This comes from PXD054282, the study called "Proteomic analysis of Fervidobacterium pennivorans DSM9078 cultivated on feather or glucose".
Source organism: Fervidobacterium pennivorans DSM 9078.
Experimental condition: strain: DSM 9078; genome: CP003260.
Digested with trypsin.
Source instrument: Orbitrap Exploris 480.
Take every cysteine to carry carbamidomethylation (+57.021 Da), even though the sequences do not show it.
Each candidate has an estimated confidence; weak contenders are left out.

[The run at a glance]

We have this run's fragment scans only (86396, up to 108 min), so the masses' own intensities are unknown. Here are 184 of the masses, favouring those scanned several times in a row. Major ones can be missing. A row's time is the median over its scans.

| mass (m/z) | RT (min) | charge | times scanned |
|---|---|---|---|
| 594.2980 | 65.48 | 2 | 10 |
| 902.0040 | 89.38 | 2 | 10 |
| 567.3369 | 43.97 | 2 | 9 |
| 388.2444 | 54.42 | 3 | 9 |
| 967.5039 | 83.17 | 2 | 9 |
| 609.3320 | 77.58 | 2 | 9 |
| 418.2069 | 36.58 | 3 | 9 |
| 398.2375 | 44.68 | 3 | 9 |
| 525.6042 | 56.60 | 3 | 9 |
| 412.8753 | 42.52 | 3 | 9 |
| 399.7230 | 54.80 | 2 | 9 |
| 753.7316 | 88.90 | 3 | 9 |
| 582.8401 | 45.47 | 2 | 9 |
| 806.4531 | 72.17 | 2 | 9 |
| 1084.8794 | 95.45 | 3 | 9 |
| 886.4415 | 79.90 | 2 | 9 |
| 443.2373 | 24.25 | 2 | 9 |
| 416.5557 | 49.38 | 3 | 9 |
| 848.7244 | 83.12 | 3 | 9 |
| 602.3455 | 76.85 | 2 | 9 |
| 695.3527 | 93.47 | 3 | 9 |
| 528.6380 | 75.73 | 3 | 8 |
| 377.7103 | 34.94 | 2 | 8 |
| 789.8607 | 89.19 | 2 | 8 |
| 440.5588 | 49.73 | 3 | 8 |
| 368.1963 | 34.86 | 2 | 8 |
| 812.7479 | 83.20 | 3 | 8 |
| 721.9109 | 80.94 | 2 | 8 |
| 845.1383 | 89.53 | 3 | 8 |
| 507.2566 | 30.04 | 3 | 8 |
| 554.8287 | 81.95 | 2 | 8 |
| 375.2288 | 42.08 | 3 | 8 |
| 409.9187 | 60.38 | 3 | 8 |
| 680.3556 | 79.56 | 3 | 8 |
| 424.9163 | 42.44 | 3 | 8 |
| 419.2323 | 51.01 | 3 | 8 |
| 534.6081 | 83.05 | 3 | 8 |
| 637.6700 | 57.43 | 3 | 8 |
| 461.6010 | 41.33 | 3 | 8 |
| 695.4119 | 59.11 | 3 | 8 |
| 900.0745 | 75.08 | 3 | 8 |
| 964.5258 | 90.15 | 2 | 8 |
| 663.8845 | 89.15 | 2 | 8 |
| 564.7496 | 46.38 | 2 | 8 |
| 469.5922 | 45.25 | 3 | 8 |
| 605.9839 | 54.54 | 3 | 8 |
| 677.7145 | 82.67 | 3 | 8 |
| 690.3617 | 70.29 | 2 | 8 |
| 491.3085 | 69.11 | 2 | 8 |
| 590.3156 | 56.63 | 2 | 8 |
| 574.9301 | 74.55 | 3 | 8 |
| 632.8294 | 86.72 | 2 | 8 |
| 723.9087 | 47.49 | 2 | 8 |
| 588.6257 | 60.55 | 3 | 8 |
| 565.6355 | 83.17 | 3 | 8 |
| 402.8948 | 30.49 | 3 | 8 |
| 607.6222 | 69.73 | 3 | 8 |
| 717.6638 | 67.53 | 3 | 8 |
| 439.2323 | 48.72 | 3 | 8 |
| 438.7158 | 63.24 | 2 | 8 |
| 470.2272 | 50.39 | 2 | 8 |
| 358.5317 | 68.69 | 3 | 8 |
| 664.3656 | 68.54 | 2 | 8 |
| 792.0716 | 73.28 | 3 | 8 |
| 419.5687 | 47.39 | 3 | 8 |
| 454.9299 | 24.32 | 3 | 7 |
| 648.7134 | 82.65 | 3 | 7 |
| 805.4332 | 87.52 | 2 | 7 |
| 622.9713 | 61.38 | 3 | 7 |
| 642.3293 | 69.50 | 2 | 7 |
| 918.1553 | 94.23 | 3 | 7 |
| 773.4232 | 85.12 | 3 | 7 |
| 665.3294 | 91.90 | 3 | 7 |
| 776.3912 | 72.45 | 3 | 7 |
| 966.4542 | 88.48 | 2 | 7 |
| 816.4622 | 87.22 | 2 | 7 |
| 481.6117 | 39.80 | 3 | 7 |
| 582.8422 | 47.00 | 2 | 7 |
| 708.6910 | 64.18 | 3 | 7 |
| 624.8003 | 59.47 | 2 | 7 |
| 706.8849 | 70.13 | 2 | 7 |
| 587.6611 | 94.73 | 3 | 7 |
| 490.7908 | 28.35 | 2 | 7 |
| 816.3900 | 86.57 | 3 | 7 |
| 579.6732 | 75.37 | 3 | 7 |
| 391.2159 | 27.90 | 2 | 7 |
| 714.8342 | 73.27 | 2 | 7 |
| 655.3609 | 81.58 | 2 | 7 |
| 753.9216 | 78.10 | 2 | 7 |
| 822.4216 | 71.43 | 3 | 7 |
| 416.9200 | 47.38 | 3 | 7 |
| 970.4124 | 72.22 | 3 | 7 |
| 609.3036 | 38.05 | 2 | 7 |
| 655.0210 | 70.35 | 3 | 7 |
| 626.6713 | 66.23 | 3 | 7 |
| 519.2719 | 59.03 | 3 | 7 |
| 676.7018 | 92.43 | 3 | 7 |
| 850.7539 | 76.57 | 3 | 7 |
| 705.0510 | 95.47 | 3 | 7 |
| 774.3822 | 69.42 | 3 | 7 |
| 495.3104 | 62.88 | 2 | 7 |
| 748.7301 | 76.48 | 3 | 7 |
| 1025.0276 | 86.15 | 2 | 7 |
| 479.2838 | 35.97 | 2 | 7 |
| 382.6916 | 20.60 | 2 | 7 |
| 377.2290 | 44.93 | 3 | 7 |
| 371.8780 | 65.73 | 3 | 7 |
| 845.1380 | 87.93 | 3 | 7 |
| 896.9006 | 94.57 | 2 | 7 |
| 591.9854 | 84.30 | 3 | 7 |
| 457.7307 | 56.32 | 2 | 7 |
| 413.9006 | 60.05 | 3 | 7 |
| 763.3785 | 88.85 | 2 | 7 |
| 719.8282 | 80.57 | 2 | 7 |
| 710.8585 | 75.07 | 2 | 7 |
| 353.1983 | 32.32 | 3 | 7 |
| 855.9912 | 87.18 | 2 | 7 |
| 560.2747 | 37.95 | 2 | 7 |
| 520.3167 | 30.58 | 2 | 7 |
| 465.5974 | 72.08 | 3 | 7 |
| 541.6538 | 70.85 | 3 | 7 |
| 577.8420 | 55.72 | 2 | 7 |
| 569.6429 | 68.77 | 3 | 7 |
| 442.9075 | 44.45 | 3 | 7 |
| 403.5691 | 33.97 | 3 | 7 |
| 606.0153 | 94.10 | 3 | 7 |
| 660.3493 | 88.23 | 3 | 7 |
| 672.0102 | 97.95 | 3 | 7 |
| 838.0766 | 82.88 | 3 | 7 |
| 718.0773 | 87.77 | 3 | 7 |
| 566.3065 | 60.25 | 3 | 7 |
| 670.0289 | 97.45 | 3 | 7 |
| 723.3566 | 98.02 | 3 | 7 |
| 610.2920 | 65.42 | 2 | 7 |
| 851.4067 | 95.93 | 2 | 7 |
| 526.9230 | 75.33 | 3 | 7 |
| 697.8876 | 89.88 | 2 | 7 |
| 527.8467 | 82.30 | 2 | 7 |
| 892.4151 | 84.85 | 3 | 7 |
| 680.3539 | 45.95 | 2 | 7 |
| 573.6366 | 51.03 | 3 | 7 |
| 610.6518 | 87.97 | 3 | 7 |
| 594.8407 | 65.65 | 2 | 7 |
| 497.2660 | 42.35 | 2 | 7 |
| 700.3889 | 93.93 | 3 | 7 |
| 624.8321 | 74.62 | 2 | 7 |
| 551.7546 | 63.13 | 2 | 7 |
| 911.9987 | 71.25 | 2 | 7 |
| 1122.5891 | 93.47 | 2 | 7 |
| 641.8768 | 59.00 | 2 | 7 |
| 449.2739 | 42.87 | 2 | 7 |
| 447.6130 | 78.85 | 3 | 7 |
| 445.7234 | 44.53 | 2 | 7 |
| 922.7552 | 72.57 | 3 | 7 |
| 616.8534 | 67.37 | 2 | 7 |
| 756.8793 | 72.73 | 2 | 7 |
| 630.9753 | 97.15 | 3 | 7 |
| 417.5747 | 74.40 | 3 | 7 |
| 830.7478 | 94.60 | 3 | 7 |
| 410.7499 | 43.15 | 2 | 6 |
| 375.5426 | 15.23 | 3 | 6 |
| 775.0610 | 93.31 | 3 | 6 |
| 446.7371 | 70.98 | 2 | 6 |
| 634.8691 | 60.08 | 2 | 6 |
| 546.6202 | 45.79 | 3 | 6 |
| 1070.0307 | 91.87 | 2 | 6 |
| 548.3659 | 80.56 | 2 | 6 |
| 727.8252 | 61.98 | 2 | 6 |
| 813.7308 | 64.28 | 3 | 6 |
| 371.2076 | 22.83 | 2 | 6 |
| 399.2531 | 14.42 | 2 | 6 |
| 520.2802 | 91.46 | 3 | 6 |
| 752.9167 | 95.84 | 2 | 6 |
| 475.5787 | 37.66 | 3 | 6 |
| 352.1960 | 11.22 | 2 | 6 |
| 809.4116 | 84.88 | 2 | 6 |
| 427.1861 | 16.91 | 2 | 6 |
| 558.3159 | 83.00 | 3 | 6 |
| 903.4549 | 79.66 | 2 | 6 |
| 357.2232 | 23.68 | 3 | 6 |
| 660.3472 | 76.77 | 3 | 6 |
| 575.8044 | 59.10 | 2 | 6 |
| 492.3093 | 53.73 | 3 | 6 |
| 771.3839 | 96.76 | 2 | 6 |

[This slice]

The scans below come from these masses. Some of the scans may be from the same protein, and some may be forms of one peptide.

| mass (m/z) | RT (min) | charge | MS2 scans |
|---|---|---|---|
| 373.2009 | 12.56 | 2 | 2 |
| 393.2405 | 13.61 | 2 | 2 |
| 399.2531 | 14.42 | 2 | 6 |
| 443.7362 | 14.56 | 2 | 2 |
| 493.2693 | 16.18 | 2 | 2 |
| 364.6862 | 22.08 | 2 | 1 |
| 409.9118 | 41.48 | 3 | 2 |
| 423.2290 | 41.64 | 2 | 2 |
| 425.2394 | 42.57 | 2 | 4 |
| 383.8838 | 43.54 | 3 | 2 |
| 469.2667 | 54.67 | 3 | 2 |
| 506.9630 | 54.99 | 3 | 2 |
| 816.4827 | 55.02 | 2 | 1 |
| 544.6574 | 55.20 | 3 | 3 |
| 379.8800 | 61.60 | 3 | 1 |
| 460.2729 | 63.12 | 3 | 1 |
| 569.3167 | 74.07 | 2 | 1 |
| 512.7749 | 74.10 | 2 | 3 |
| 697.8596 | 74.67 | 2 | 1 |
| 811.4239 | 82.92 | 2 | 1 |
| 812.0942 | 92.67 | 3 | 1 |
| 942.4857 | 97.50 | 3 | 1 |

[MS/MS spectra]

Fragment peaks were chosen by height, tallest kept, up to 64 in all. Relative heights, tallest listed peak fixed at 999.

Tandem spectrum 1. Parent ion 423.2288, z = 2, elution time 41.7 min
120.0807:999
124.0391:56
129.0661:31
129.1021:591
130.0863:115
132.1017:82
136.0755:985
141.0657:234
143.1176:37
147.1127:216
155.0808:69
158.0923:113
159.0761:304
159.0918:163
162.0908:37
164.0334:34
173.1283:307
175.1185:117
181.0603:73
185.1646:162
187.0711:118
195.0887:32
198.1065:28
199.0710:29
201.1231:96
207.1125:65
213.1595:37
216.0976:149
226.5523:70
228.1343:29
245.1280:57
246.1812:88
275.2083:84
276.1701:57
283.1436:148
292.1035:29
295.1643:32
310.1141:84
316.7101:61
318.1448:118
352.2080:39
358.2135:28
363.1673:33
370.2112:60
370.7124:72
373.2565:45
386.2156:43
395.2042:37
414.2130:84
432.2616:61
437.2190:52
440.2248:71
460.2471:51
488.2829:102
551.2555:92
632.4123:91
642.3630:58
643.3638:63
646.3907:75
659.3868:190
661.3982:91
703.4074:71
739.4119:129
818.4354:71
Labelled peaks: y1 +K 147.11 | y2 +V 246.18 | y3 +W 432.26 | y6 +GGL 659.39 | b2 +GE 187.07 | y1-H2O 129.10 | y1-NH3 130.09 | y6-NH3 642.36 | a2 159.08 | a3 216.10 | immonium W 159.09
Putative peptide: GEGGLWVK [highly likely, 95%]
Likely interfering peptide: FSITDSKDVVR [z=3] - y1 175.12 | y3 373.26 | y4 488.28 | y6 703.41 | y7 818.44

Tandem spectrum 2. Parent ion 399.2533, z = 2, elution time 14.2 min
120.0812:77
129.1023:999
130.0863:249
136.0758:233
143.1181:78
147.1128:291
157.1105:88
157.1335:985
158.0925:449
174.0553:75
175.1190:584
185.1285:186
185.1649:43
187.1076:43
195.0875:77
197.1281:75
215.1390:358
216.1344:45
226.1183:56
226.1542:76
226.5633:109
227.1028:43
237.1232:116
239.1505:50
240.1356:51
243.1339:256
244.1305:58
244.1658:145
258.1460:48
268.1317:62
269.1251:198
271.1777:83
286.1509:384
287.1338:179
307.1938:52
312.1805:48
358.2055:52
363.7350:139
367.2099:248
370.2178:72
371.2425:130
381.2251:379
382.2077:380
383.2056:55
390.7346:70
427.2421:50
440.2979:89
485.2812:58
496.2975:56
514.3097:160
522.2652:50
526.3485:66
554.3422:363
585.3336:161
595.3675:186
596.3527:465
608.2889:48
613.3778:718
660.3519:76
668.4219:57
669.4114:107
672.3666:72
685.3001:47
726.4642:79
Labelled peaks: y1 +K 147.11 | y2 +P 244.17 | y3 +N 358.21 | y4 +R 514.31 | y5 +V 613.38 | y5++ 307.19 | y6 +I 726.46 | y6++ 363.74 | b2 +AI 185.13 | b4 +VR 440.30 | b5 +N 554.34 | y1-H2O 129.10 | y1-NH3 130.09 | y2-H2O 226.15 | y4-H2O 496.30 | y5-NH3 596.35 | a2 157.13 | a5 526.35 | int(VRN) 370.22
Putative peptide: AIVRNPK [almost certain, 99%]

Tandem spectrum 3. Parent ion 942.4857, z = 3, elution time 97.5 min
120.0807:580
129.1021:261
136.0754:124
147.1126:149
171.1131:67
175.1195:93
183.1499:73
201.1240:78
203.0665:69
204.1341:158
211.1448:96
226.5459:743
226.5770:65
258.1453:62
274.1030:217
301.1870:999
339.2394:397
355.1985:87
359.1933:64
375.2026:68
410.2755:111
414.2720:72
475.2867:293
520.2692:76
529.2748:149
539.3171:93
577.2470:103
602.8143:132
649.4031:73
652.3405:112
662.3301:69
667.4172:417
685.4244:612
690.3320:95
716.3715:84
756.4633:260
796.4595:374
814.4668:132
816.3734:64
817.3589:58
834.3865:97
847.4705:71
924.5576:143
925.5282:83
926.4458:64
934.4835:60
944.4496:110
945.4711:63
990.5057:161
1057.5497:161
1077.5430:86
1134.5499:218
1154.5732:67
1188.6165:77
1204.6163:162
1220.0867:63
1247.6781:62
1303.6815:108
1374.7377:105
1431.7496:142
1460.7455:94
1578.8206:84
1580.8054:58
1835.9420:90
Labelled peaks: y1 +K 147.11 | y2 +G 204.13 | y3 +P 301.19 | y4 +I 414.27 | y9 990.51 | y10 +S 1077.54 | y11 +G 1134.55 | b5 662.33 | b8 +PAN 944.45 | b9 +I 1057.55 | b9++ 529.27 | b10 +F 1204.62 | b10++ 602.81 | b11 +V 1303.68 | b11++ 652.34 | b12 +A 1374.74 | b13 +G 1431.75 | b13++ 716.37 | b14 +F 1578.82 | b17 +IGS 1835.94 | y1-H2O 129.10 | b8-H2O 926.45 | b9-H2O++ 520.27 | a2 201.12 | int(VA) 171.11 | int(IP-CO) 183.15 | int(IP) 211.14 | int(IGS) 258.15 | int(IGSP) 355.20 | int(NIF) 375.20 | int(PSMNF) 577.25 | int(PSMNFI) 690.33 | immonium F 120.08 | immonium Y 136.08
Putative peptide: EVYNRPANIFVAGFIGSPSMNFIPGK [almost certain, 99%]

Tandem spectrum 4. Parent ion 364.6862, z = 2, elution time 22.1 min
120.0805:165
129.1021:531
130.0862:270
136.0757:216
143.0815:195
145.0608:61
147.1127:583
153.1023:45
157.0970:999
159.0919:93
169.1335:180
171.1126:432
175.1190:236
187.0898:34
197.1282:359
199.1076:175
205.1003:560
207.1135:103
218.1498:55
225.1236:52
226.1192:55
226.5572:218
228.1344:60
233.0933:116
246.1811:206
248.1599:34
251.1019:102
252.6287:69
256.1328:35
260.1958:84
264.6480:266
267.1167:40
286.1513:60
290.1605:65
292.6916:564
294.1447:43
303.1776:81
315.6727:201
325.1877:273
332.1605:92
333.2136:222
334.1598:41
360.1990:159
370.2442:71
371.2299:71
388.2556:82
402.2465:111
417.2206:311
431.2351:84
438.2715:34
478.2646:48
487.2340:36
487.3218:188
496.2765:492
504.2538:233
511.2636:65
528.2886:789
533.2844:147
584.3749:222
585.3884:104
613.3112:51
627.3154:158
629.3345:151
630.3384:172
Labelled peaks: y1 +R 175.12 | y2 +Q 303.18 | y3 +G 360.20 | y4 +G 417.22 | y5 +S 504.25 | y5++ 252.63 | b2 +(-17.03)-QL 225.12 | y2-NH3 286.15 | b2-H2O 207.11 | b3-H2O 294.14 | a2 197.13
Putative peptide: (-17.03)-QLSGGQR [highly likely, 90%]

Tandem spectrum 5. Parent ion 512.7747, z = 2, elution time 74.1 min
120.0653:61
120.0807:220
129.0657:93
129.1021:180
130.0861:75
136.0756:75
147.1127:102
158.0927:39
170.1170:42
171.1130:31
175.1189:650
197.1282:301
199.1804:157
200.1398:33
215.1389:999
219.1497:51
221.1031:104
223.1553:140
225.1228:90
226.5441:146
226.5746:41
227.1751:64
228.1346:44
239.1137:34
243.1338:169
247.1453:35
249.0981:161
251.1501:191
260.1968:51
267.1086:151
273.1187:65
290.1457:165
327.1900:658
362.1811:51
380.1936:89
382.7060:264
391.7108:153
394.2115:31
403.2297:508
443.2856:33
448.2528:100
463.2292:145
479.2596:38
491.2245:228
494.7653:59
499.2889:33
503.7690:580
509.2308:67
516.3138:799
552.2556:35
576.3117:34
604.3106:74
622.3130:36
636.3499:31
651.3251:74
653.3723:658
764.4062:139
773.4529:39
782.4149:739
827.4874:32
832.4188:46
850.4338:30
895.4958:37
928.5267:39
Labelled peaks: y1 +R 175.12 | y2 +D 290.15 | y3 +L 403.23 | y4 +L 516.31 | y5 +H 653.37 | y5++ 327.19 | y6 +E 782.41 | y6++ 391.71 | y7 +I 895.50 | y7++ 448.25 | b2 +EI 243.13 | b4 +EH 509.23 | b5 +L 622.31 | b7 +LD 850.43 | y1-NH3 158.09 | y2-NH3 273.12 | y4-NH3 499.29 | y5-NH3 636.35 | y6-H2O 764.41 | y6-H2O++ 382.71 | b2-H2O 225.12 | b4-H2O 491.22 | b5-H2O 604.31 | b7-H2O 832.42 | a2 215.14 | precursor-H2O++ 503.77 | int(LL-CO) 199.18 | int(HL-CO) 223.16 | int(LL) 227.18 | int(EH-CO) 239.11 | int(EH-H2O) 249.10 | int(HL) 251.15 | int(EH) 267.11 | int(IEH-H2O) 362.18 | int(IEH) 380.19 | int(HLLD) 479.26
Putative peptide: EIEHLLDR [almost certain, 99%]

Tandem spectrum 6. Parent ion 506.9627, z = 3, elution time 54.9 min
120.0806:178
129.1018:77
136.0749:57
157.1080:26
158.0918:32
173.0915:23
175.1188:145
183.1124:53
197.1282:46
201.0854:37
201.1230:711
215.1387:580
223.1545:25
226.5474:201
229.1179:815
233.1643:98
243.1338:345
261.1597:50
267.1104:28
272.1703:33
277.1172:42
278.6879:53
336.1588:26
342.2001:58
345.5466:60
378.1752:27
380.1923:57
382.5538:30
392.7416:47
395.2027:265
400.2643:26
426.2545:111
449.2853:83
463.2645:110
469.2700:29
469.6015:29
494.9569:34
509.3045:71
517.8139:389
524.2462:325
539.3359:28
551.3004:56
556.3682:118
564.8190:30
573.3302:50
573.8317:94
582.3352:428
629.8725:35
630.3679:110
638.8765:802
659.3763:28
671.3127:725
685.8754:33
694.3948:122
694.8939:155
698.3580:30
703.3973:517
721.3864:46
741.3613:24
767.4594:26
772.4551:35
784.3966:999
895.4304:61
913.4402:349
Labelled peaks: y1 +R 175.12 | y2 +P 272.17 | y3 +K 400.26 | y4 +R 556.37 | y4++ 278.69 | y6++ +LD 392.74 | y7++ +L 449.29 | y8++ +H 517.81 | y9++ +E 582.34 | y10++ +I 638.88 | y10+++ 426.25 | y11++ +E 703.40 | y11+++ 469.27 | b2 +LE 243.13 | y1-H2O 157.11 | y1-NH3 158.09 | y4-NH3 539.34 | y6-NH3 767.46 | y8-NH3++ 509.30 | y9-H2O++ 573.33 | y10-H2O++ 629.87 | y10-NH3++ 630.37 | y11-H2O++ 694.39 | b9-H2O++ 551.30 | a2 215.14 | int(LD-CO) 201.12 | int(LD) 229.12 | int(EH) 267.11 | int(LLD) 342.20 | int(IEH) 380.19 | y11+++ isotope 469.60 | y11-H2O++ isotope 694.89
Putative peptide: LEIEHLLDRKPR [almost certain, 99%]

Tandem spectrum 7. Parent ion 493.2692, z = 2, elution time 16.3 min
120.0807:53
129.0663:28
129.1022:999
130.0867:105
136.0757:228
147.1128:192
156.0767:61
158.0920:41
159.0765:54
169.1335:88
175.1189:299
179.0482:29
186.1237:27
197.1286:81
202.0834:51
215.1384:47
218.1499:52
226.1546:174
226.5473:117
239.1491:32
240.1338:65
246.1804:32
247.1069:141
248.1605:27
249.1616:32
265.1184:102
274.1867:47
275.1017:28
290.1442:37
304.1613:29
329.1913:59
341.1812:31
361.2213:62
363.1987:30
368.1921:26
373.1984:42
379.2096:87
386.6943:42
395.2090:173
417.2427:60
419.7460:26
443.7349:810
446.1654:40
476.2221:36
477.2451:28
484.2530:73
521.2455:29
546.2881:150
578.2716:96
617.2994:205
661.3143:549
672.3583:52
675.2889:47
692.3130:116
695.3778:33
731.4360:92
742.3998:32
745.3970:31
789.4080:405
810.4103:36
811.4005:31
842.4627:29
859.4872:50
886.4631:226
Labelled peaks: y1 +R 175.12 | y2 +E 304.16 | y3 +I 417.24 | y4 +E 546.29 | y5 +D 661.31 | y6 +K 789.41 | y6++ 395.21 | y7 +P 886.46 | y7++ 443.73 | b2 +VP 197.13 | y1-NH3 158.09 | y6-NH3++ 386.69 | a2 169.13 | int(PK) 226.15 | int(PKD) 341.18
Putative peptide: VPKDEIER [almost certain, 99%]

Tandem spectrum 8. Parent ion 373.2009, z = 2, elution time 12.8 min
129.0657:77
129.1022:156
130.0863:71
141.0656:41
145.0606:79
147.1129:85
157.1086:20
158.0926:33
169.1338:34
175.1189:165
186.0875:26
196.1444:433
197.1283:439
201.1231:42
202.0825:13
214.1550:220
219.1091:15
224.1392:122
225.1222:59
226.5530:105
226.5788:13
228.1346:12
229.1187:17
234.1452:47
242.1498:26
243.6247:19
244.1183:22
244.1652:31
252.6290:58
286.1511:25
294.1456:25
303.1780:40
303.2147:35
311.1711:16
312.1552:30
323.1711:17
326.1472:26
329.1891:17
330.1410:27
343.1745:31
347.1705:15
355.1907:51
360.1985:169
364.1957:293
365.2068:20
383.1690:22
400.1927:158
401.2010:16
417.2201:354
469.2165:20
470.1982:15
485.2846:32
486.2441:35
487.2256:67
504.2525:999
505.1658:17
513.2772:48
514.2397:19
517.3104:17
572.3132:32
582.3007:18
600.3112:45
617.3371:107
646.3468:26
Relative to scan 4, this peptide measures about 17.03 Da heavier. Shared peaks include scan 4's y1, y2, y3, y4, y5 and y5++. Shifted by that mass: scan 4's b2 to 242.15.
Labelled peaks: y1 +R 175.12 | y2 +Q 303.18 | y3 +G 360.20 | y4 +G 417.22 | y5 +S 504.25 | y5++ 252.63 | y6 +L 617.34 | b2 +QL 242.15 | y1-H2O 157.11 | y1-NH3 158.09 | y2-NH3 286.15 | y3-NH3 343.17 | y4-NH3 400.19 | y5-H2O 486.24 | y5-NH3 487.23 | y5-H2O++ 243.62 | y5-NH3++ 244.12 | y6-NH3 600.31 | b2-H2O 224.14 | b2-NH3 225.12 | b3-H2O 311.17 | b3-NH3 312.16 | a2 214.16 | precursor-H2O++ 364.20 | int(SG) 145.06 | int(GQ) 186.09 | int(LS) 201.12 | int(SGG) 202.08 | int(SGGQ) 330.14
Putative peptide: QLSGGQR [almost certain, 99%]

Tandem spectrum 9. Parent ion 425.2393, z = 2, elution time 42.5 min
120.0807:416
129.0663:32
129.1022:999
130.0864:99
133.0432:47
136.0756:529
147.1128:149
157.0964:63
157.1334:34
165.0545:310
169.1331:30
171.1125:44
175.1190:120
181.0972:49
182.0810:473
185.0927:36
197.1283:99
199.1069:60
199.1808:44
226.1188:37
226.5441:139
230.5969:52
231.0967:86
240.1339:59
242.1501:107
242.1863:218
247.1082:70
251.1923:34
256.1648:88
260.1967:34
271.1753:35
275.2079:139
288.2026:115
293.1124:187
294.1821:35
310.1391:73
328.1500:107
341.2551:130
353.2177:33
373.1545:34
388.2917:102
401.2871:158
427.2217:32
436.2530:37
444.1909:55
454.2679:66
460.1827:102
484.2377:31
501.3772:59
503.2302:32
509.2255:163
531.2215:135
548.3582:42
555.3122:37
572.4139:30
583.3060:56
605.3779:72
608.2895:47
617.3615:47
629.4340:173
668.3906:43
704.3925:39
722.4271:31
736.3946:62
Labelled peaks: y1 +Y 182.08 | y4 +PTE 509.23 | y5 +V 608.29 | y6 +K 736.39 | b2 +LK 242.19 | b3 +V 341.26 | b6 +PTE 668.39 | y2-H2O 293.11 | int(PTE-H2O) 310.14 | int(PTE) 328.15 | int(VPTE) 427.22 | immonium Y 136.08
Putative peptide: LKVPTEY [highly likely, 85%]

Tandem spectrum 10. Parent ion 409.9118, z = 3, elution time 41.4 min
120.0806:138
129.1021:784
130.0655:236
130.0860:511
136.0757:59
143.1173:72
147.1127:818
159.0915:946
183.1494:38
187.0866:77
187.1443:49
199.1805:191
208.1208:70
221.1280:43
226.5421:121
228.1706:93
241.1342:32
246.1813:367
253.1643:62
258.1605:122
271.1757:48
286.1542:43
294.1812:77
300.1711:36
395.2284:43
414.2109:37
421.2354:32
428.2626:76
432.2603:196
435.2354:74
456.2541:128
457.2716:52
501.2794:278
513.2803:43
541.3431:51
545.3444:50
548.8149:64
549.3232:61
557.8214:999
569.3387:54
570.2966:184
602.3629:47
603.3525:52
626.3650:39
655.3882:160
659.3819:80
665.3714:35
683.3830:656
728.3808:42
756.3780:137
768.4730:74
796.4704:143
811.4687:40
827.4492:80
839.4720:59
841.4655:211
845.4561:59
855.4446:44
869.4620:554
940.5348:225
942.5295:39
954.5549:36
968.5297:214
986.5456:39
Against scan 1, the neutral mass is about 382.27 Da heavier. The peaks in common include that scan's y1, y2, y3 and y6. Moved by the same mass: scan 1's b2 to 569.34 (b5 here).
Labelled peaks: y1 +K 147.11 | y2 +V 246.18 | y3 +W 432.26 | y4 +L 545.34 | y5 +G 602.36 | y6 +G 659.38 | y8 +GE 845.46 | y9++ +R 501.28 | y10++ +I 557.82 | b5 569.34 | b6 +G 626.37 | b7 +G 683.38 | b8 +L 796.47 | y1-H2O 129.10 | y1-NH3 130.09 | y2-H2O 228.17 | y3-NH3++ 208.12 | y10-H2O++ 548.81 | b7-H2O 665.37 | a2 199.18 | a5 541.34 | a7 655.39 | a8 768.47 | int(WV-CO) 258.16 | int(WV) 286.15 | int(LW) 300.17 | int(GGLW) 414.21 | int(IRGE) 456.25 | immonium W 159.09
Putative peptide: IIRGEGGLWVK [almost certain, 99%]

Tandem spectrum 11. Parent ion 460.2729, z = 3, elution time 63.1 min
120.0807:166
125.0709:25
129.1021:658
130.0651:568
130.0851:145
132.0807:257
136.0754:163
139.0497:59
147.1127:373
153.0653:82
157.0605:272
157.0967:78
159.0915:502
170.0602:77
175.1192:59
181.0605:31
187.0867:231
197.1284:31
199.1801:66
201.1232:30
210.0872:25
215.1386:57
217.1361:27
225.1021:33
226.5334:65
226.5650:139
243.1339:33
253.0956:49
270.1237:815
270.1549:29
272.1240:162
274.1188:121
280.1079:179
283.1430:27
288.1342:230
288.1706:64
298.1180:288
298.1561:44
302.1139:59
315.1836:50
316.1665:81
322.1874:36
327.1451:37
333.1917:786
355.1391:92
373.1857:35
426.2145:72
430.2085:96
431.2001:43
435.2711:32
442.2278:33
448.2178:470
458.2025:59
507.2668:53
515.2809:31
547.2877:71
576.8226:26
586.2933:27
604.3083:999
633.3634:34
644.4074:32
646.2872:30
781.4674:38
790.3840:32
Labelled peaks: y1 +K 147.11 | y5 644.41 | y6 +H 781.47 | y9++ +EIE 576.82 | y10++ +L 633.36 | y1-H2O 129.10 | y1-NH3 130.09 | a2 199.18
Putative peptide: ILEIEHLLDRK [about even, 45%]

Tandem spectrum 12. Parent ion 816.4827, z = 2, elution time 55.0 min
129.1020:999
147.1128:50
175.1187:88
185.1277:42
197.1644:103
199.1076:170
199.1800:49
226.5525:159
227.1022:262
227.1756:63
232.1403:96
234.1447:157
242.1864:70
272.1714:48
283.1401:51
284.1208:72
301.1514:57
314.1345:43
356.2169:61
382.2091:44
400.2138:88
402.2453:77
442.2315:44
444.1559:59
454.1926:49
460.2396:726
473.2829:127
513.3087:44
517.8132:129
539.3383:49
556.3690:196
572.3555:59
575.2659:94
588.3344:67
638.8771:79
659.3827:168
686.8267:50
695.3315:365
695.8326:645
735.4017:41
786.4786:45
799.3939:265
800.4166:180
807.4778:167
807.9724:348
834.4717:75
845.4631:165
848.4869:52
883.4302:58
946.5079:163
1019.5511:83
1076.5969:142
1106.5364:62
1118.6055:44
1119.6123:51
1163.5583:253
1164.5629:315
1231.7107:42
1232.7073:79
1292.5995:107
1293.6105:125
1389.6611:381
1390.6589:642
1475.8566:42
Against scan 6, this peptide measures about 113.08 Da heavier. Recurring here: scan 6's y1, y2, y4, y8++ and y10++. Moved by the same mass: that scan's b2 to 356.22 (b3 here).
Labelled peaks: y1 +R 175.12 | y2 +P 272.17 | y4 +RK 556.37 | y8++ 517.81 | y10++ +IE 638.88 | b2 +IL 227.18 | b3 +E 356.22 | b6 +IEH 735.40 | b7 +L 848.49 | b9 +LD 1076.60 | b10 +R 1232.71 | y4-NH3 539.34 | a2 199.18 | precursor-H2O++ 807.48 | precursor-NH3++ 807.97
Putative peptide: ILEIEHLLDRKPR [almost certain, 99%]

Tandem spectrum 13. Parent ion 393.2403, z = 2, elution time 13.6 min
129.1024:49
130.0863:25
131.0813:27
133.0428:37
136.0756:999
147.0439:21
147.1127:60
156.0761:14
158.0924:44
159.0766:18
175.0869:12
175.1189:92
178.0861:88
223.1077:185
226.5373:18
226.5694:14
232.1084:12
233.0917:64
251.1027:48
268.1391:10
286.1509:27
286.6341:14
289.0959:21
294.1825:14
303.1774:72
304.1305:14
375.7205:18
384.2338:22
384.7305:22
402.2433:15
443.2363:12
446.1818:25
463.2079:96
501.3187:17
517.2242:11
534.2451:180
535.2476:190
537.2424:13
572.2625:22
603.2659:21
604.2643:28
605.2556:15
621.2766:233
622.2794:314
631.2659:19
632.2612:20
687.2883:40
Labelled peaks: y1 +R 175.12 | y4 +AVG 402.24 | y5 +V 501.32 | b3 +QRV 384.23 | y1-NH3 158.09 | b2-NH3 268.14 | precursor-NH3++ 384.73
Putative peptide: QRVAVGR [highly likely, 85%]
Likely interfering peptide: YSACGAR [z=2] - b2 251.10 | y3 303.18 | y4 463.21 | y5 534.25 | y6 621.28

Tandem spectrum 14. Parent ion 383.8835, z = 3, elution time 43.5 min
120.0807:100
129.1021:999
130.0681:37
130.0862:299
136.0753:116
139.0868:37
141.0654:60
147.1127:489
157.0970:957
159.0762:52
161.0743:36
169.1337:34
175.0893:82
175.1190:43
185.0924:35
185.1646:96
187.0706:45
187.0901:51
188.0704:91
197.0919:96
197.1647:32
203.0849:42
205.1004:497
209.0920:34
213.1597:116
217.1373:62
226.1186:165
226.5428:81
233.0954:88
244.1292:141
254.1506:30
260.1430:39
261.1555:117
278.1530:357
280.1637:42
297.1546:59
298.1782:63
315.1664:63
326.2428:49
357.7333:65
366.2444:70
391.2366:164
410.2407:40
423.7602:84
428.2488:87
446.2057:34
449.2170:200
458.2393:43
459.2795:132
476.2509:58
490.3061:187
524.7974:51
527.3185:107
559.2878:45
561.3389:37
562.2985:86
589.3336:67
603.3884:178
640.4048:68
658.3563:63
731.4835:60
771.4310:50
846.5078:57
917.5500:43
Labelled peaks: y1 +K 147.11 | y2 +M 278.15 | y3 +I 391.24 | y4 +V 490.31 | y5 +I 603.39 | y6 +K 731.48 | y6++ 366.24 | y7 +D 846.51 | y7++ 423.76 | y8 +A 917.55 | y8++ 459.28 | y9++ +M 524.80 | b2 +TM 233.10 | y1-H2O 129.10 | y1-NH3 130.09 | y2-H2O 260.14 | y6-NH3++ 357.73 | a2 205.10 | int(ADK) 315.17 | int(IVI) 326.24 | int(ADKI) 428.25 | int(MADK) 446.21
Putative peptide: TMADKIVIMK [almost certain, 99%]

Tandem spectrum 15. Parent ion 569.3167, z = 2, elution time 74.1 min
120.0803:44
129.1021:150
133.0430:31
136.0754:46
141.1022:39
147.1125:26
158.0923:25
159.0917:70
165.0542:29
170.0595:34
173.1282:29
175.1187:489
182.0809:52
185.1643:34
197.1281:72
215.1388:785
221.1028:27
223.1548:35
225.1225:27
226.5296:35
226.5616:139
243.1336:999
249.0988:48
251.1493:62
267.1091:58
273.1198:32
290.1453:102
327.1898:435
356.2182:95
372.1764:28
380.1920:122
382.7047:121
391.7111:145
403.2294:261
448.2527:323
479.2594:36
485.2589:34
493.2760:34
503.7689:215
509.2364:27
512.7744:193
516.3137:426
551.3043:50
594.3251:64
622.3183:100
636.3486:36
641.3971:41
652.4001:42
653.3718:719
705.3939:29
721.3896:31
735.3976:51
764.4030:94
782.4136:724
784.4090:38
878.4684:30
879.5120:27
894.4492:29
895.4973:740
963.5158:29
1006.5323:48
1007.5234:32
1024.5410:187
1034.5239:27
Against scan 5, this peptide measures about 113.08 Da heavier. The peaks in common include that scan's y3, y4, y5, y5++, y6, y6++, y7 and y7++. Moved by the same mass: scan 5's b2 to 356.22 (b3 here), b4 to 622.32 (b5 here), b5 to 735.40 (b6 here), b7 to 963.52 (b8 here).
Labelled peaks: y1 +R 175.12 | y2 +D 290.15 | y3 +L 403.23 | y4 +L 516.31 | y5 +H 653.37 | y5++ 327.19 | y6 +E 782.41 | y6++ 391.71 | y7 +I 895.50 | y7++ 448.25 | y8 +E 1024.54 | y8++ 512.77 | b2 +LE 243.13 | b3 +I 356.22 | b4 +E 485.26 | b5 +H 622.32 | b6 +L 735.40 | b8 +LD 963.52 | y1-NH3 158.09 | y2-NH3 273.12 | y5-NH3 636.35 | y6-H2O 764.40 | y6-H2O++ 382.70 | y7-NH3 878.47 | y8-H2O 1006.53 | y8-NH3 1007.52 | y8-H2O++ 503.77 | b2-H2O 225.12 | a2 215.14 | a5 594.33 | int(HL-CO) 223.15 | int(EH-H2O) 249.10 | int(HL) 251.15 | int(EH) 267.11 | int(EIE) 372.18 | int(IEH) 380.19 | int(HLLD) 479.26 | int(IEHL) 493.28 | int(EIEH) 509.24
Putative peptide: LEIEHLLDR [almost certain, 99%]

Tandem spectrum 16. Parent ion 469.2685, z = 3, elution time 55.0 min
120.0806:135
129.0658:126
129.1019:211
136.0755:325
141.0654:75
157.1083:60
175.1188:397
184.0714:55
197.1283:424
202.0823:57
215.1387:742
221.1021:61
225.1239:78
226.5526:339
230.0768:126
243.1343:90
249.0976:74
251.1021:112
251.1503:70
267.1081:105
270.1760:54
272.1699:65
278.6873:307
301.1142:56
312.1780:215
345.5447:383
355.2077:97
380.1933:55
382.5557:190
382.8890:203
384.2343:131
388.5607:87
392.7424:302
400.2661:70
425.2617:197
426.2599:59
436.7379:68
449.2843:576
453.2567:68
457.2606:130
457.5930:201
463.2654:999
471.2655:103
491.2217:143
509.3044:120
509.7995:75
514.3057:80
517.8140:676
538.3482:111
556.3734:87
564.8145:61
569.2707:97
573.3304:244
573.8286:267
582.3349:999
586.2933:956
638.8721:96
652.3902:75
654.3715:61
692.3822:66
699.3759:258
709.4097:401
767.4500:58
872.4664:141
Compared with scan 6, the neutral mass is about 113.08 Da lighter. The peaks in common include scan 6's y2, y3, y4++, y6++, y7++, y8++, y9++ and y10++. Moved by the same mass, divided by the ion's charge: scan 6's y10+++ to 388.56 (y9+++ here).
Labelled peaks: y1 +R 175.12 | y2 +P 272.17 | y3 +K 400.27 | y4++ +R 278.69 | y6++ +LD 392.74 | y7++ +L 449.28 | y8++ +H 517.81 | y8+++ 345.54 | y9++ +E 582.33 | y9+++ 388.56 | y10++ +I 638.87 | b2 +EI 243.13 | y1-H2O 157.11 | y4-NH3++ 270.18 | y5-NH3 654.37 | y6-NH3 767.45 | y8-NH3++ 509.30 | y9-H2O++ 573.33 | b2-H2O 225.12 | b4-H2O 491.22 | a2 215.14 | precursor-H2O+++ 463.27 | int(EH-H2O) 249.10 | int(HL) 251.15 | int(EH) 267.11 | int(IEH) 380.19 | y9-H2O++ isotope 573.83
Putative peptide: EIEHLLDRKPR [almost certain, 99%]

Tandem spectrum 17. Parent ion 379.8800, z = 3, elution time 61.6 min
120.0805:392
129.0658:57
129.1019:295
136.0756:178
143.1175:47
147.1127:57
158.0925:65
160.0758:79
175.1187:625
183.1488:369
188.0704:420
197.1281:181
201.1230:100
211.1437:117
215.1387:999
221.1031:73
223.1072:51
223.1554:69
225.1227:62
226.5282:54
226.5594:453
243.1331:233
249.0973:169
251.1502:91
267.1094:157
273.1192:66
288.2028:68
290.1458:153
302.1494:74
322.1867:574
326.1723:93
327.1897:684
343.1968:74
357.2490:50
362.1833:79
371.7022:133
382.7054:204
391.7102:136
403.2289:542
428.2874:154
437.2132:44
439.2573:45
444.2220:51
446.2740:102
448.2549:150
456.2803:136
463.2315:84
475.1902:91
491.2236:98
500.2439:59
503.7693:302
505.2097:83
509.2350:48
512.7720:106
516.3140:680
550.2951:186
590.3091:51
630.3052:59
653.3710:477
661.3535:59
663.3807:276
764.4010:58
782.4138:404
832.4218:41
Same neutral mass as scan 15, at another charge, but 12 min earlier. Shared peaks include scan 15's y3, y4, y5, y5++, y6, y6++, y7++ and y8++.
Labelled peaks: y1 +R 175.12 | y2 +D 290.15 | y3 +L 403.23 | y4 +L 516.31 | y5 +H 653.37 | y5++ 327.19 | y6 +E 782.41 | y6++ 391.71 | y7++ +I 448.25 | y8++ +E 512.77 | b2 +LE 243.13 | y1-NH3 158.09 | y2-NH3 273.12 | y6-H2O 764.40 | y6-H2O++ 382.71 | y8-H2O++ 503.77 | b2-H2O 225.12 | a2 215.14 | int(HL-CO) 223.16 | int(EH-H2O) 249.10 | int(HL) 251.15 | int(EH) 267.11 | int(EIEH) 509.24
Putative peptide: LEIEHLLDR [almost certain, 99%]

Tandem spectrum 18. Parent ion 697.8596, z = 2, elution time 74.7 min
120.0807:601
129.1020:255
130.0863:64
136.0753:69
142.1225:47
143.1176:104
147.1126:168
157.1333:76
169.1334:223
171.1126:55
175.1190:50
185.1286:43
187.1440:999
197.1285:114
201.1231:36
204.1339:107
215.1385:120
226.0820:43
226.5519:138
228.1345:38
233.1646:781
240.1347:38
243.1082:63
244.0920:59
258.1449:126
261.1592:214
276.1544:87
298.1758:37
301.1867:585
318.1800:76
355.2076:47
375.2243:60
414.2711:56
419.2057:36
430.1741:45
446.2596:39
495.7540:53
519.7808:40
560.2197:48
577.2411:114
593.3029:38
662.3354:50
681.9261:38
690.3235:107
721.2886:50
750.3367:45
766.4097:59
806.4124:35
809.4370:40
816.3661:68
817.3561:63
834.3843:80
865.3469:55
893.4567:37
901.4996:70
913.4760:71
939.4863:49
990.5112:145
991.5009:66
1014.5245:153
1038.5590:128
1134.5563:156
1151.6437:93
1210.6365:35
Compared with scan 3, the neutral mass is about 1430.73 Da lighter. Shared peaks include that scan's y1, y2, y3, y4, y9 and y11.
Labelled peaks: y1 +K 147.11 | y2 +G 204.13 | y3 +P 301.19 | y4 +I 414.27 | y7 +MNF 806.41 | y8 +S 893.46 | y9 +P 990.51 | y9++ 495.75 | y11 +GS 1134.56 | b2 +FI 261.16 | b3 +G 318.18 | b8 834.38 | y1-H2O 129.10 | y1-NH3 130.09 | b8-H2O 816.37 | b8-NH3 817.36 | a2 233.16 | int(IG-CO) 143.12 | int(IG) 171.11 | int(IGS-H2O) 240.13 | int(IGS) 258.14 | int(PSMN) 430.17 | int(PSMNF) 577.24 | int(PSMNFI) 690.32 | immonium F 120.08
Putative peptide: FIGSPSMNFIPGK [almost certain, 99%]

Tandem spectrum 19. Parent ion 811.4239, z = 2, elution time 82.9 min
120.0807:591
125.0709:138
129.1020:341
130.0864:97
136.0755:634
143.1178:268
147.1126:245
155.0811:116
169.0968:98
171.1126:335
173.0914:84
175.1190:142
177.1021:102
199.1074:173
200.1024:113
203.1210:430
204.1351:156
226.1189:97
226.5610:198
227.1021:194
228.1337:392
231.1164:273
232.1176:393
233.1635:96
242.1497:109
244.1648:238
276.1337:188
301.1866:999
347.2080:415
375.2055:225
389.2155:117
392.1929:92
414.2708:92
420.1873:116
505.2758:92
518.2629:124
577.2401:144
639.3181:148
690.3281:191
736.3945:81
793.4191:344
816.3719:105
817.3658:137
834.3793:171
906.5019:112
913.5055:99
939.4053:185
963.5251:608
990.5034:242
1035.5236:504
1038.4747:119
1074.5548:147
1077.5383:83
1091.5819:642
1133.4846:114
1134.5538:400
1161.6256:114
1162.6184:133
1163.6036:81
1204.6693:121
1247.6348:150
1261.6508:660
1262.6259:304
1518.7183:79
Relative to scan 18, this peptide measures about 227.13 Da heavier. Shared peaks include that scan's y1, y2, y3, y4, y9 and y11.
Labelled peaks: y1 +K 147.11 | y2 +G 204.14 | y3 +P 301.19 | y4 +I 414.27 | y9 990.50 | y10 +S 1077.54 | y11 +G 1134.55 | y12 +I 1247.63 | b2 +VA 171.11 | b3 +G 228.13 | b4 +F 375.21 | y1-H2O 129.10 | y1-NH3 130.09 | a2 143.12 | a4 347.21 | int(AGF) 276.13 | int(AGFI) 389.22 | int(PSMNF) 577.24 | int(PSMNFI) 690.33 | immonium F 120.08
Putative peptide: VAGFIGSPSMNFIPGK [almost certain, 99%]

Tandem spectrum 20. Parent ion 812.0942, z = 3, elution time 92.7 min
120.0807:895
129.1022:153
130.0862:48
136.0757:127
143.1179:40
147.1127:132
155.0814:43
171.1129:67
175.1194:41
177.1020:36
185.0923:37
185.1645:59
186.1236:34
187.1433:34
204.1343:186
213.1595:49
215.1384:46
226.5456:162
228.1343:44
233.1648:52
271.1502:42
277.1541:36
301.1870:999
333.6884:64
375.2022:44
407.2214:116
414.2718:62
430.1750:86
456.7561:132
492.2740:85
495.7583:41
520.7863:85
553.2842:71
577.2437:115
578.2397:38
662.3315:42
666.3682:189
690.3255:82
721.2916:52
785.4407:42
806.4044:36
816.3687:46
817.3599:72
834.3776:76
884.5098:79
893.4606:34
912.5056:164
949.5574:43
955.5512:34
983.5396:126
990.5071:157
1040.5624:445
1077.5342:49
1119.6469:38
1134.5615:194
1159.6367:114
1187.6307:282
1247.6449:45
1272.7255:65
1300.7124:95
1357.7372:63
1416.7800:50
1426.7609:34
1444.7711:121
Relative to scan 3, the neutral mass is about 391.17 Da lighter. Shared peaks include scan 3's y1, y2, y3, y4, y9, y10 and y11. Shifted by that mass, divided by the ion's charge: that scan's b5 to 271.15 (b2 here), b8 to 553.28 (b5 here), b9 to 666.37 (b6 here), b9++ to 333.69 (b6++ here), b10++ to 407.22 (b7++ here).
Labelled peaks: y1 +K 147.11 | y2 +G 204.13 | y3 +P 301.19 | y4 +I 414.27 | y8 893.46 | y9 +P 990.51 | y9++ 495.76 | y10 +S 1077.53 | y11 +G 1134.56 | y12 +I 1247.64 | b2 +NR 271.15 | b5 +PAN 553.28 | b6 +I 666.37 | b6++ 333.69 | b7++ +F 407.22 | b8 +V 912.51 | b8++ 456.76 | b9 +A 983.54 | b9++ 492.27 | b10 +G 1040.56 | b10++ 520.79 | b11 +F 1187.63 | b12 +I 1300.71 | b13 +G 1357.74 | b14 +S 1444.77 | y1-H2O 129.10 | y1-NH3 130.09 | y2-H2O 186.12 | b14-H2O 1426.76 | a8 884.51 | a9 955.55 | a11 1159.64 | a12 1272.73 | a14 1416.78 | int(VA-CO) 143.12 | int(PG) 155.08 | int(VA) 171.11 | int(SP) 185.09 | int(NI) 228.13 | int(NIF) 375.20 | int(PSMN) 430.18 | int(PSMNF) 577.24 | int(PSMNFI) 690.33 | immonium F 120.08
Putative peptide: NRPANIFVAGFIGSPSMNFIPGK [almost certain, 99%]

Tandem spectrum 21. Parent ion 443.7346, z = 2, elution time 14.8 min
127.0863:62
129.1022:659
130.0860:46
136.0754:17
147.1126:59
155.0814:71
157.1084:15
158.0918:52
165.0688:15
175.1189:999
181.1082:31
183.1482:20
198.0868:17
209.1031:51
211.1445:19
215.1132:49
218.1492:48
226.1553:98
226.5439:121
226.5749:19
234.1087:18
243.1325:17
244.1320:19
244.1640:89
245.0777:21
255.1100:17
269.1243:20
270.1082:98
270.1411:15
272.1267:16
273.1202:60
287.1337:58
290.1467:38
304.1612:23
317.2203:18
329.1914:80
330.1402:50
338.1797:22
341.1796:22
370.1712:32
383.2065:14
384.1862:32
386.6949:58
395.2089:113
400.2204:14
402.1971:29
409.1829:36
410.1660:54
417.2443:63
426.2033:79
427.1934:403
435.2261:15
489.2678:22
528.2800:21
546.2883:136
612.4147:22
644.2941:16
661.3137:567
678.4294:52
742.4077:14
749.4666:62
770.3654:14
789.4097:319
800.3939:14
Against scan 7, the neutral mass is about 99.07 Da lighter. Shared peaks include that scan's y1, y2, y3, y4, y5, y6 and y6++.
Labelled peaks: y1 +R 175.12 | y2 +E 304.16 | y3 +I 417.24 | y4 +E 546.29 | y5 +D 661.31 | y6 +K 789.41 | y6++ 395.21 | b2 +PK 226.16 | b3 +D 341.18 | y1-H2O 157.11 | y1-NH3 158.09 | y2-NH3 287.13 | y3-NH3 400.22 | y4-H2O 528.28 | y5-NH3 644.29 | y6-NH3++ 386.69 | precursor-NH3++ 435.23 | int(EI) 243.13 | int(DE) 245.08
Putative peptide: PKDEIER [almost certain, 99%]

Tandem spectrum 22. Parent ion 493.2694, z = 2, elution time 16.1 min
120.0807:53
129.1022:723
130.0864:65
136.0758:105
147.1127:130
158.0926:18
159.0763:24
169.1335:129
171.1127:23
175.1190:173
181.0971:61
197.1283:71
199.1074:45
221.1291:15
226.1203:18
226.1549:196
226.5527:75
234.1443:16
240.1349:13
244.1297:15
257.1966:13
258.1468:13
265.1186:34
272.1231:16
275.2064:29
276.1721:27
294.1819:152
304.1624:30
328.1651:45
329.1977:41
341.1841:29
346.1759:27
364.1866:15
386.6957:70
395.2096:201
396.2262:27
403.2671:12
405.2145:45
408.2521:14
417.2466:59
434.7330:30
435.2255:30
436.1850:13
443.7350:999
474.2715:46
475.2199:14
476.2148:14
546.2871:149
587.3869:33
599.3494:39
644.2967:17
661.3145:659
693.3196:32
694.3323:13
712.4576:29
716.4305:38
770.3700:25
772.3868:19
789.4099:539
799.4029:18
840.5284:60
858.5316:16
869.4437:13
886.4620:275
Same precursor as scan 7 and at about the same time. Shared peaks include that scan's y2, y3, y4, y5, y6, y6++, y7 and y7++.
Labelled peaks: y1 +R 175.12 | y2 +E 304.16 | y3 +I 417.25 | y4 +E 546.29 | y5 +D 661.31 | y6 +K 789.41 | y6++ 395.21 | y7 +P 886.46 | y7++ 443.74 | b2 +VP 197.13 | y1-NH3 158.09 | y6-NH3 772.39 | y6-NH3++ 386.70 | y7-NH3 869.44 | y7-H2O++ 434.73 | y7-NH3++ 435.23 | a2 169.13 | int(PK) 226.15 | int(KD) 244.13 | int(PKD) 341.18
Putative peptide: VPKDEIER [almost certain, 99%]

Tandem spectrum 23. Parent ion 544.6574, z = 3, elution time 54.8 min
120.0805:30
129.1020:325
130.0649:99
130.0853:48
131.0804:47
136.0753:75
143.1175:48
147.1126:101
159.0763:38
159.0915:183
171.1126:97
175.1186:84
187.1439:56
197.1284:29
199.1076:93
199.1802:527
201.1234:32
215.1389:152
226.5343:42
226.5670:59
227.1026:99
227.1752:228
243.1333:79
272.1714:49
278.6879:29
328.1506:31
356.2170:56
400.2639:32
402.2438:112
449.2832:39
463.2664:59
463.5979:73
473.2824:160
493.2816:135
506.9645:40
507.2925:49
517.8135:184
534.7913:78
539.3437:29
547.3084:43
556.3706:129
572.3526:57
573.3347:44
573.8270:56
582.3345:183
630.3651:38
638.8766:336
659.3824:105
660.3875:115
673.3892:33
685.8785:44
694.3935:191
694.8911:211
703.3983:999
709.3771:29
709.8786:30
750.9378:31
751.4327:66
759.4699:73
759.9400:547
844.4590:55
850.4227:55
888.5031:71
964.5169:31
Same neutral mass as scan 12, at another charge and at about the same time. Recurring here: scan 12's b2, b3, y1, y2, y4, y8++ and y10++.
Labelled peaks: y1 +R 175.12 | y2 +P 272.17 | y3 +K 400.26 | y4 +R 556.37 | y4++ 278.69 | y7++ +LLD 449.28 | y8++ +H 517.81 | y9++ +E 582.33 | y10++ +I 638.88 | y11++ +E 703.40 | y12++ +L 759.94 | y12+++ 506.96 | b2 +IL 227.18 | b3 +E 356.22 | y4-NH3 539.34 | y9-H2O++ 573.33 | y9-NH3++ 573.83 | y10-NH3++ 630.37 | y11-H2O++ 694.39 | y11-NH3++ 694.89 | y12-H2O++ 750.94 | y12-NH3++ 751.43 | a2 199.18 | int(LE-CO) 215.14 | int(LE) 243.13
Putative peptide: ILEIEHLLDRKPR [almost certain, 99%]
Likely interfering peptide: KIPEGCTWSVAGIGR [z=3] - y4 402.24 | y5 473.28 | y6 572.35 | y7 659.38

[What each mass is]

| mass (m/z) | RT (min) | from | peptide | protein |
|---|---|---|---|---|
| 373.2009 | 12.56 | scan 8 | QLSGGQR | Carbohydrate ABC transporter ATP-binding protein, CUT1 family (H9UAK9) |
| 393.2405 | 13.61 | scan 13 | QRVAVGR | Carbohydrate ABC transporter ATP-binding protein, CUT1 family (H9UAK9) |
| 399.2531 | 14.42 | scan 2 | AIVRNPK | Carbohydrate ABC transporter ATP-binding protein, CUT1 family (H9UAK9) |
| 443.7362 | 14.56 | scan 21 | PKDEIER | Carbohydrate ABC transporter ATP-binding protein, CUT1 family (H9UAK9) |
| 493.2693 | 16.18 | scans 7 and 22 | VPKDEIER | Carbohydrate ABC transporter ATP-binding protein, CUT1 family (H9UAK9) |
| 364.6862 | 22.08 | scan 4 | (-17.03)-QLSGGQR | Carbohydrate ABC transporter ATP-binding protein, CUT1 family (H9UAK9) |
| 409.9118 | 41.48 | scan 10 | IIRGEGGLWVK | Carbohydrate ABC transporter ATP-binding protein, CUT1 family (H9UAK9) |
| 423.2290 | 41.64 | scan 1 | GEGGLWVK | Carbohydrate ABC transporter ATP-binding protein, CUT1 family (H9UAK9) |
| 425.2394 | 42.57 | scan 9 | LKVPTEY | Carbohydrate ABC transporter ATP-binding protein, CUT1 family (H9UAK9) |
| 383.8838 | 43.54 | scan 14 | TMADKIVIMK | Carbohydrate ABC transporter ATP-binding protein, CUT1 family (H9UAK9) |
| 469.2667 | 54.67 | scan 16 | EIEHLLDRKPR | Carbohydrate ABC transporter ATP-binding protein, CUT1 family (H9UAK9) |
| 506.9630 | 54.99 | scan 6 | LEIEHLLDRKPR | Carbohydrate ABC transporter ATP-binding protein, CUT1 family (H9UAK9) |
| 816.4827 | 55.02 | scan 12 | ILEIEHLLDRKPR | Carbohydrate ABC transporter ATP-binding protein, CUT1 family (H9UAK9) |
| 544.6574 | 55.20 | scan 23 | ILEIEHLLDRKPR | Carbohydrate ABC transporter ATP-binding protein, CUT1 family (H9UAK9) |
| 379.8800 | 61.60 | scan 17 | LEIEHLLDR | Carbohydrate ABC transporter ATP-binding protein, CUT1 family (H9UAK9) |
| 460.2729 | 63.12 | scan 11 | ILEIEHLLDRK (only a guess) | Carbohydrate ABC transporter ATP-binding protein, CUT1 family (H9UAK9), if the peptide is right |
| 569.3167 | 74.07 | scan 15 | LEIEHLLDR | Carbohydrate ABC transporter ATP-binding protein, CUT1 family (H9UAK9) |
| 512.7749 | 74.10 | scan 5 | EIEHLLDR | Carbohydrate ABC transporter ATP-binding protein, CUT1 family (H9UAK9) |
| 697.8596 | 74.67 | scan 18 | FIGSPSMNFIPGK | Carbohydrate ABC transporter ATP-binding protein, CUT1 family (H9UAK9) |
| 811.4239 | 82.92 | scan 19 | VAGFIGSPSMNFIPGK | Carbohydrate ABC transporter ATP-binding protein, CUT1 family (H9UAK9) |
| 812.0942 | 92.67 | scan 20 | NRPANIFVAGFIGSPSMNFIPGK | Carbohydrate ABC transporter ATP-binding protein, CUT1 family (H9UAK9) |
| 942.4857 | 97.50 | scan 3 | EVYNRPANIFVAGFIGSPSMNFIPGK | Carbohydrate ABC transporter ATP-binding protein, CUT1 family (H9UAK9) |

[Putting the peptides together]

- Scans 1, 2, 3, 4, 5, 6, 7, 8, 9, 10, 12, 13, 14, 15, 16, 17, 18, 19, 20, 21, 22 and 23: 18 peptides of Carbohydrate ABC transporter ATP-binding protein, CUT1 family (Ferpe_0412, H9UAK9). These scans cover residues 106-113, 121-154, 200-209, 221-257 and 263-269 of its 369 residues. Scan 11 may belong here too.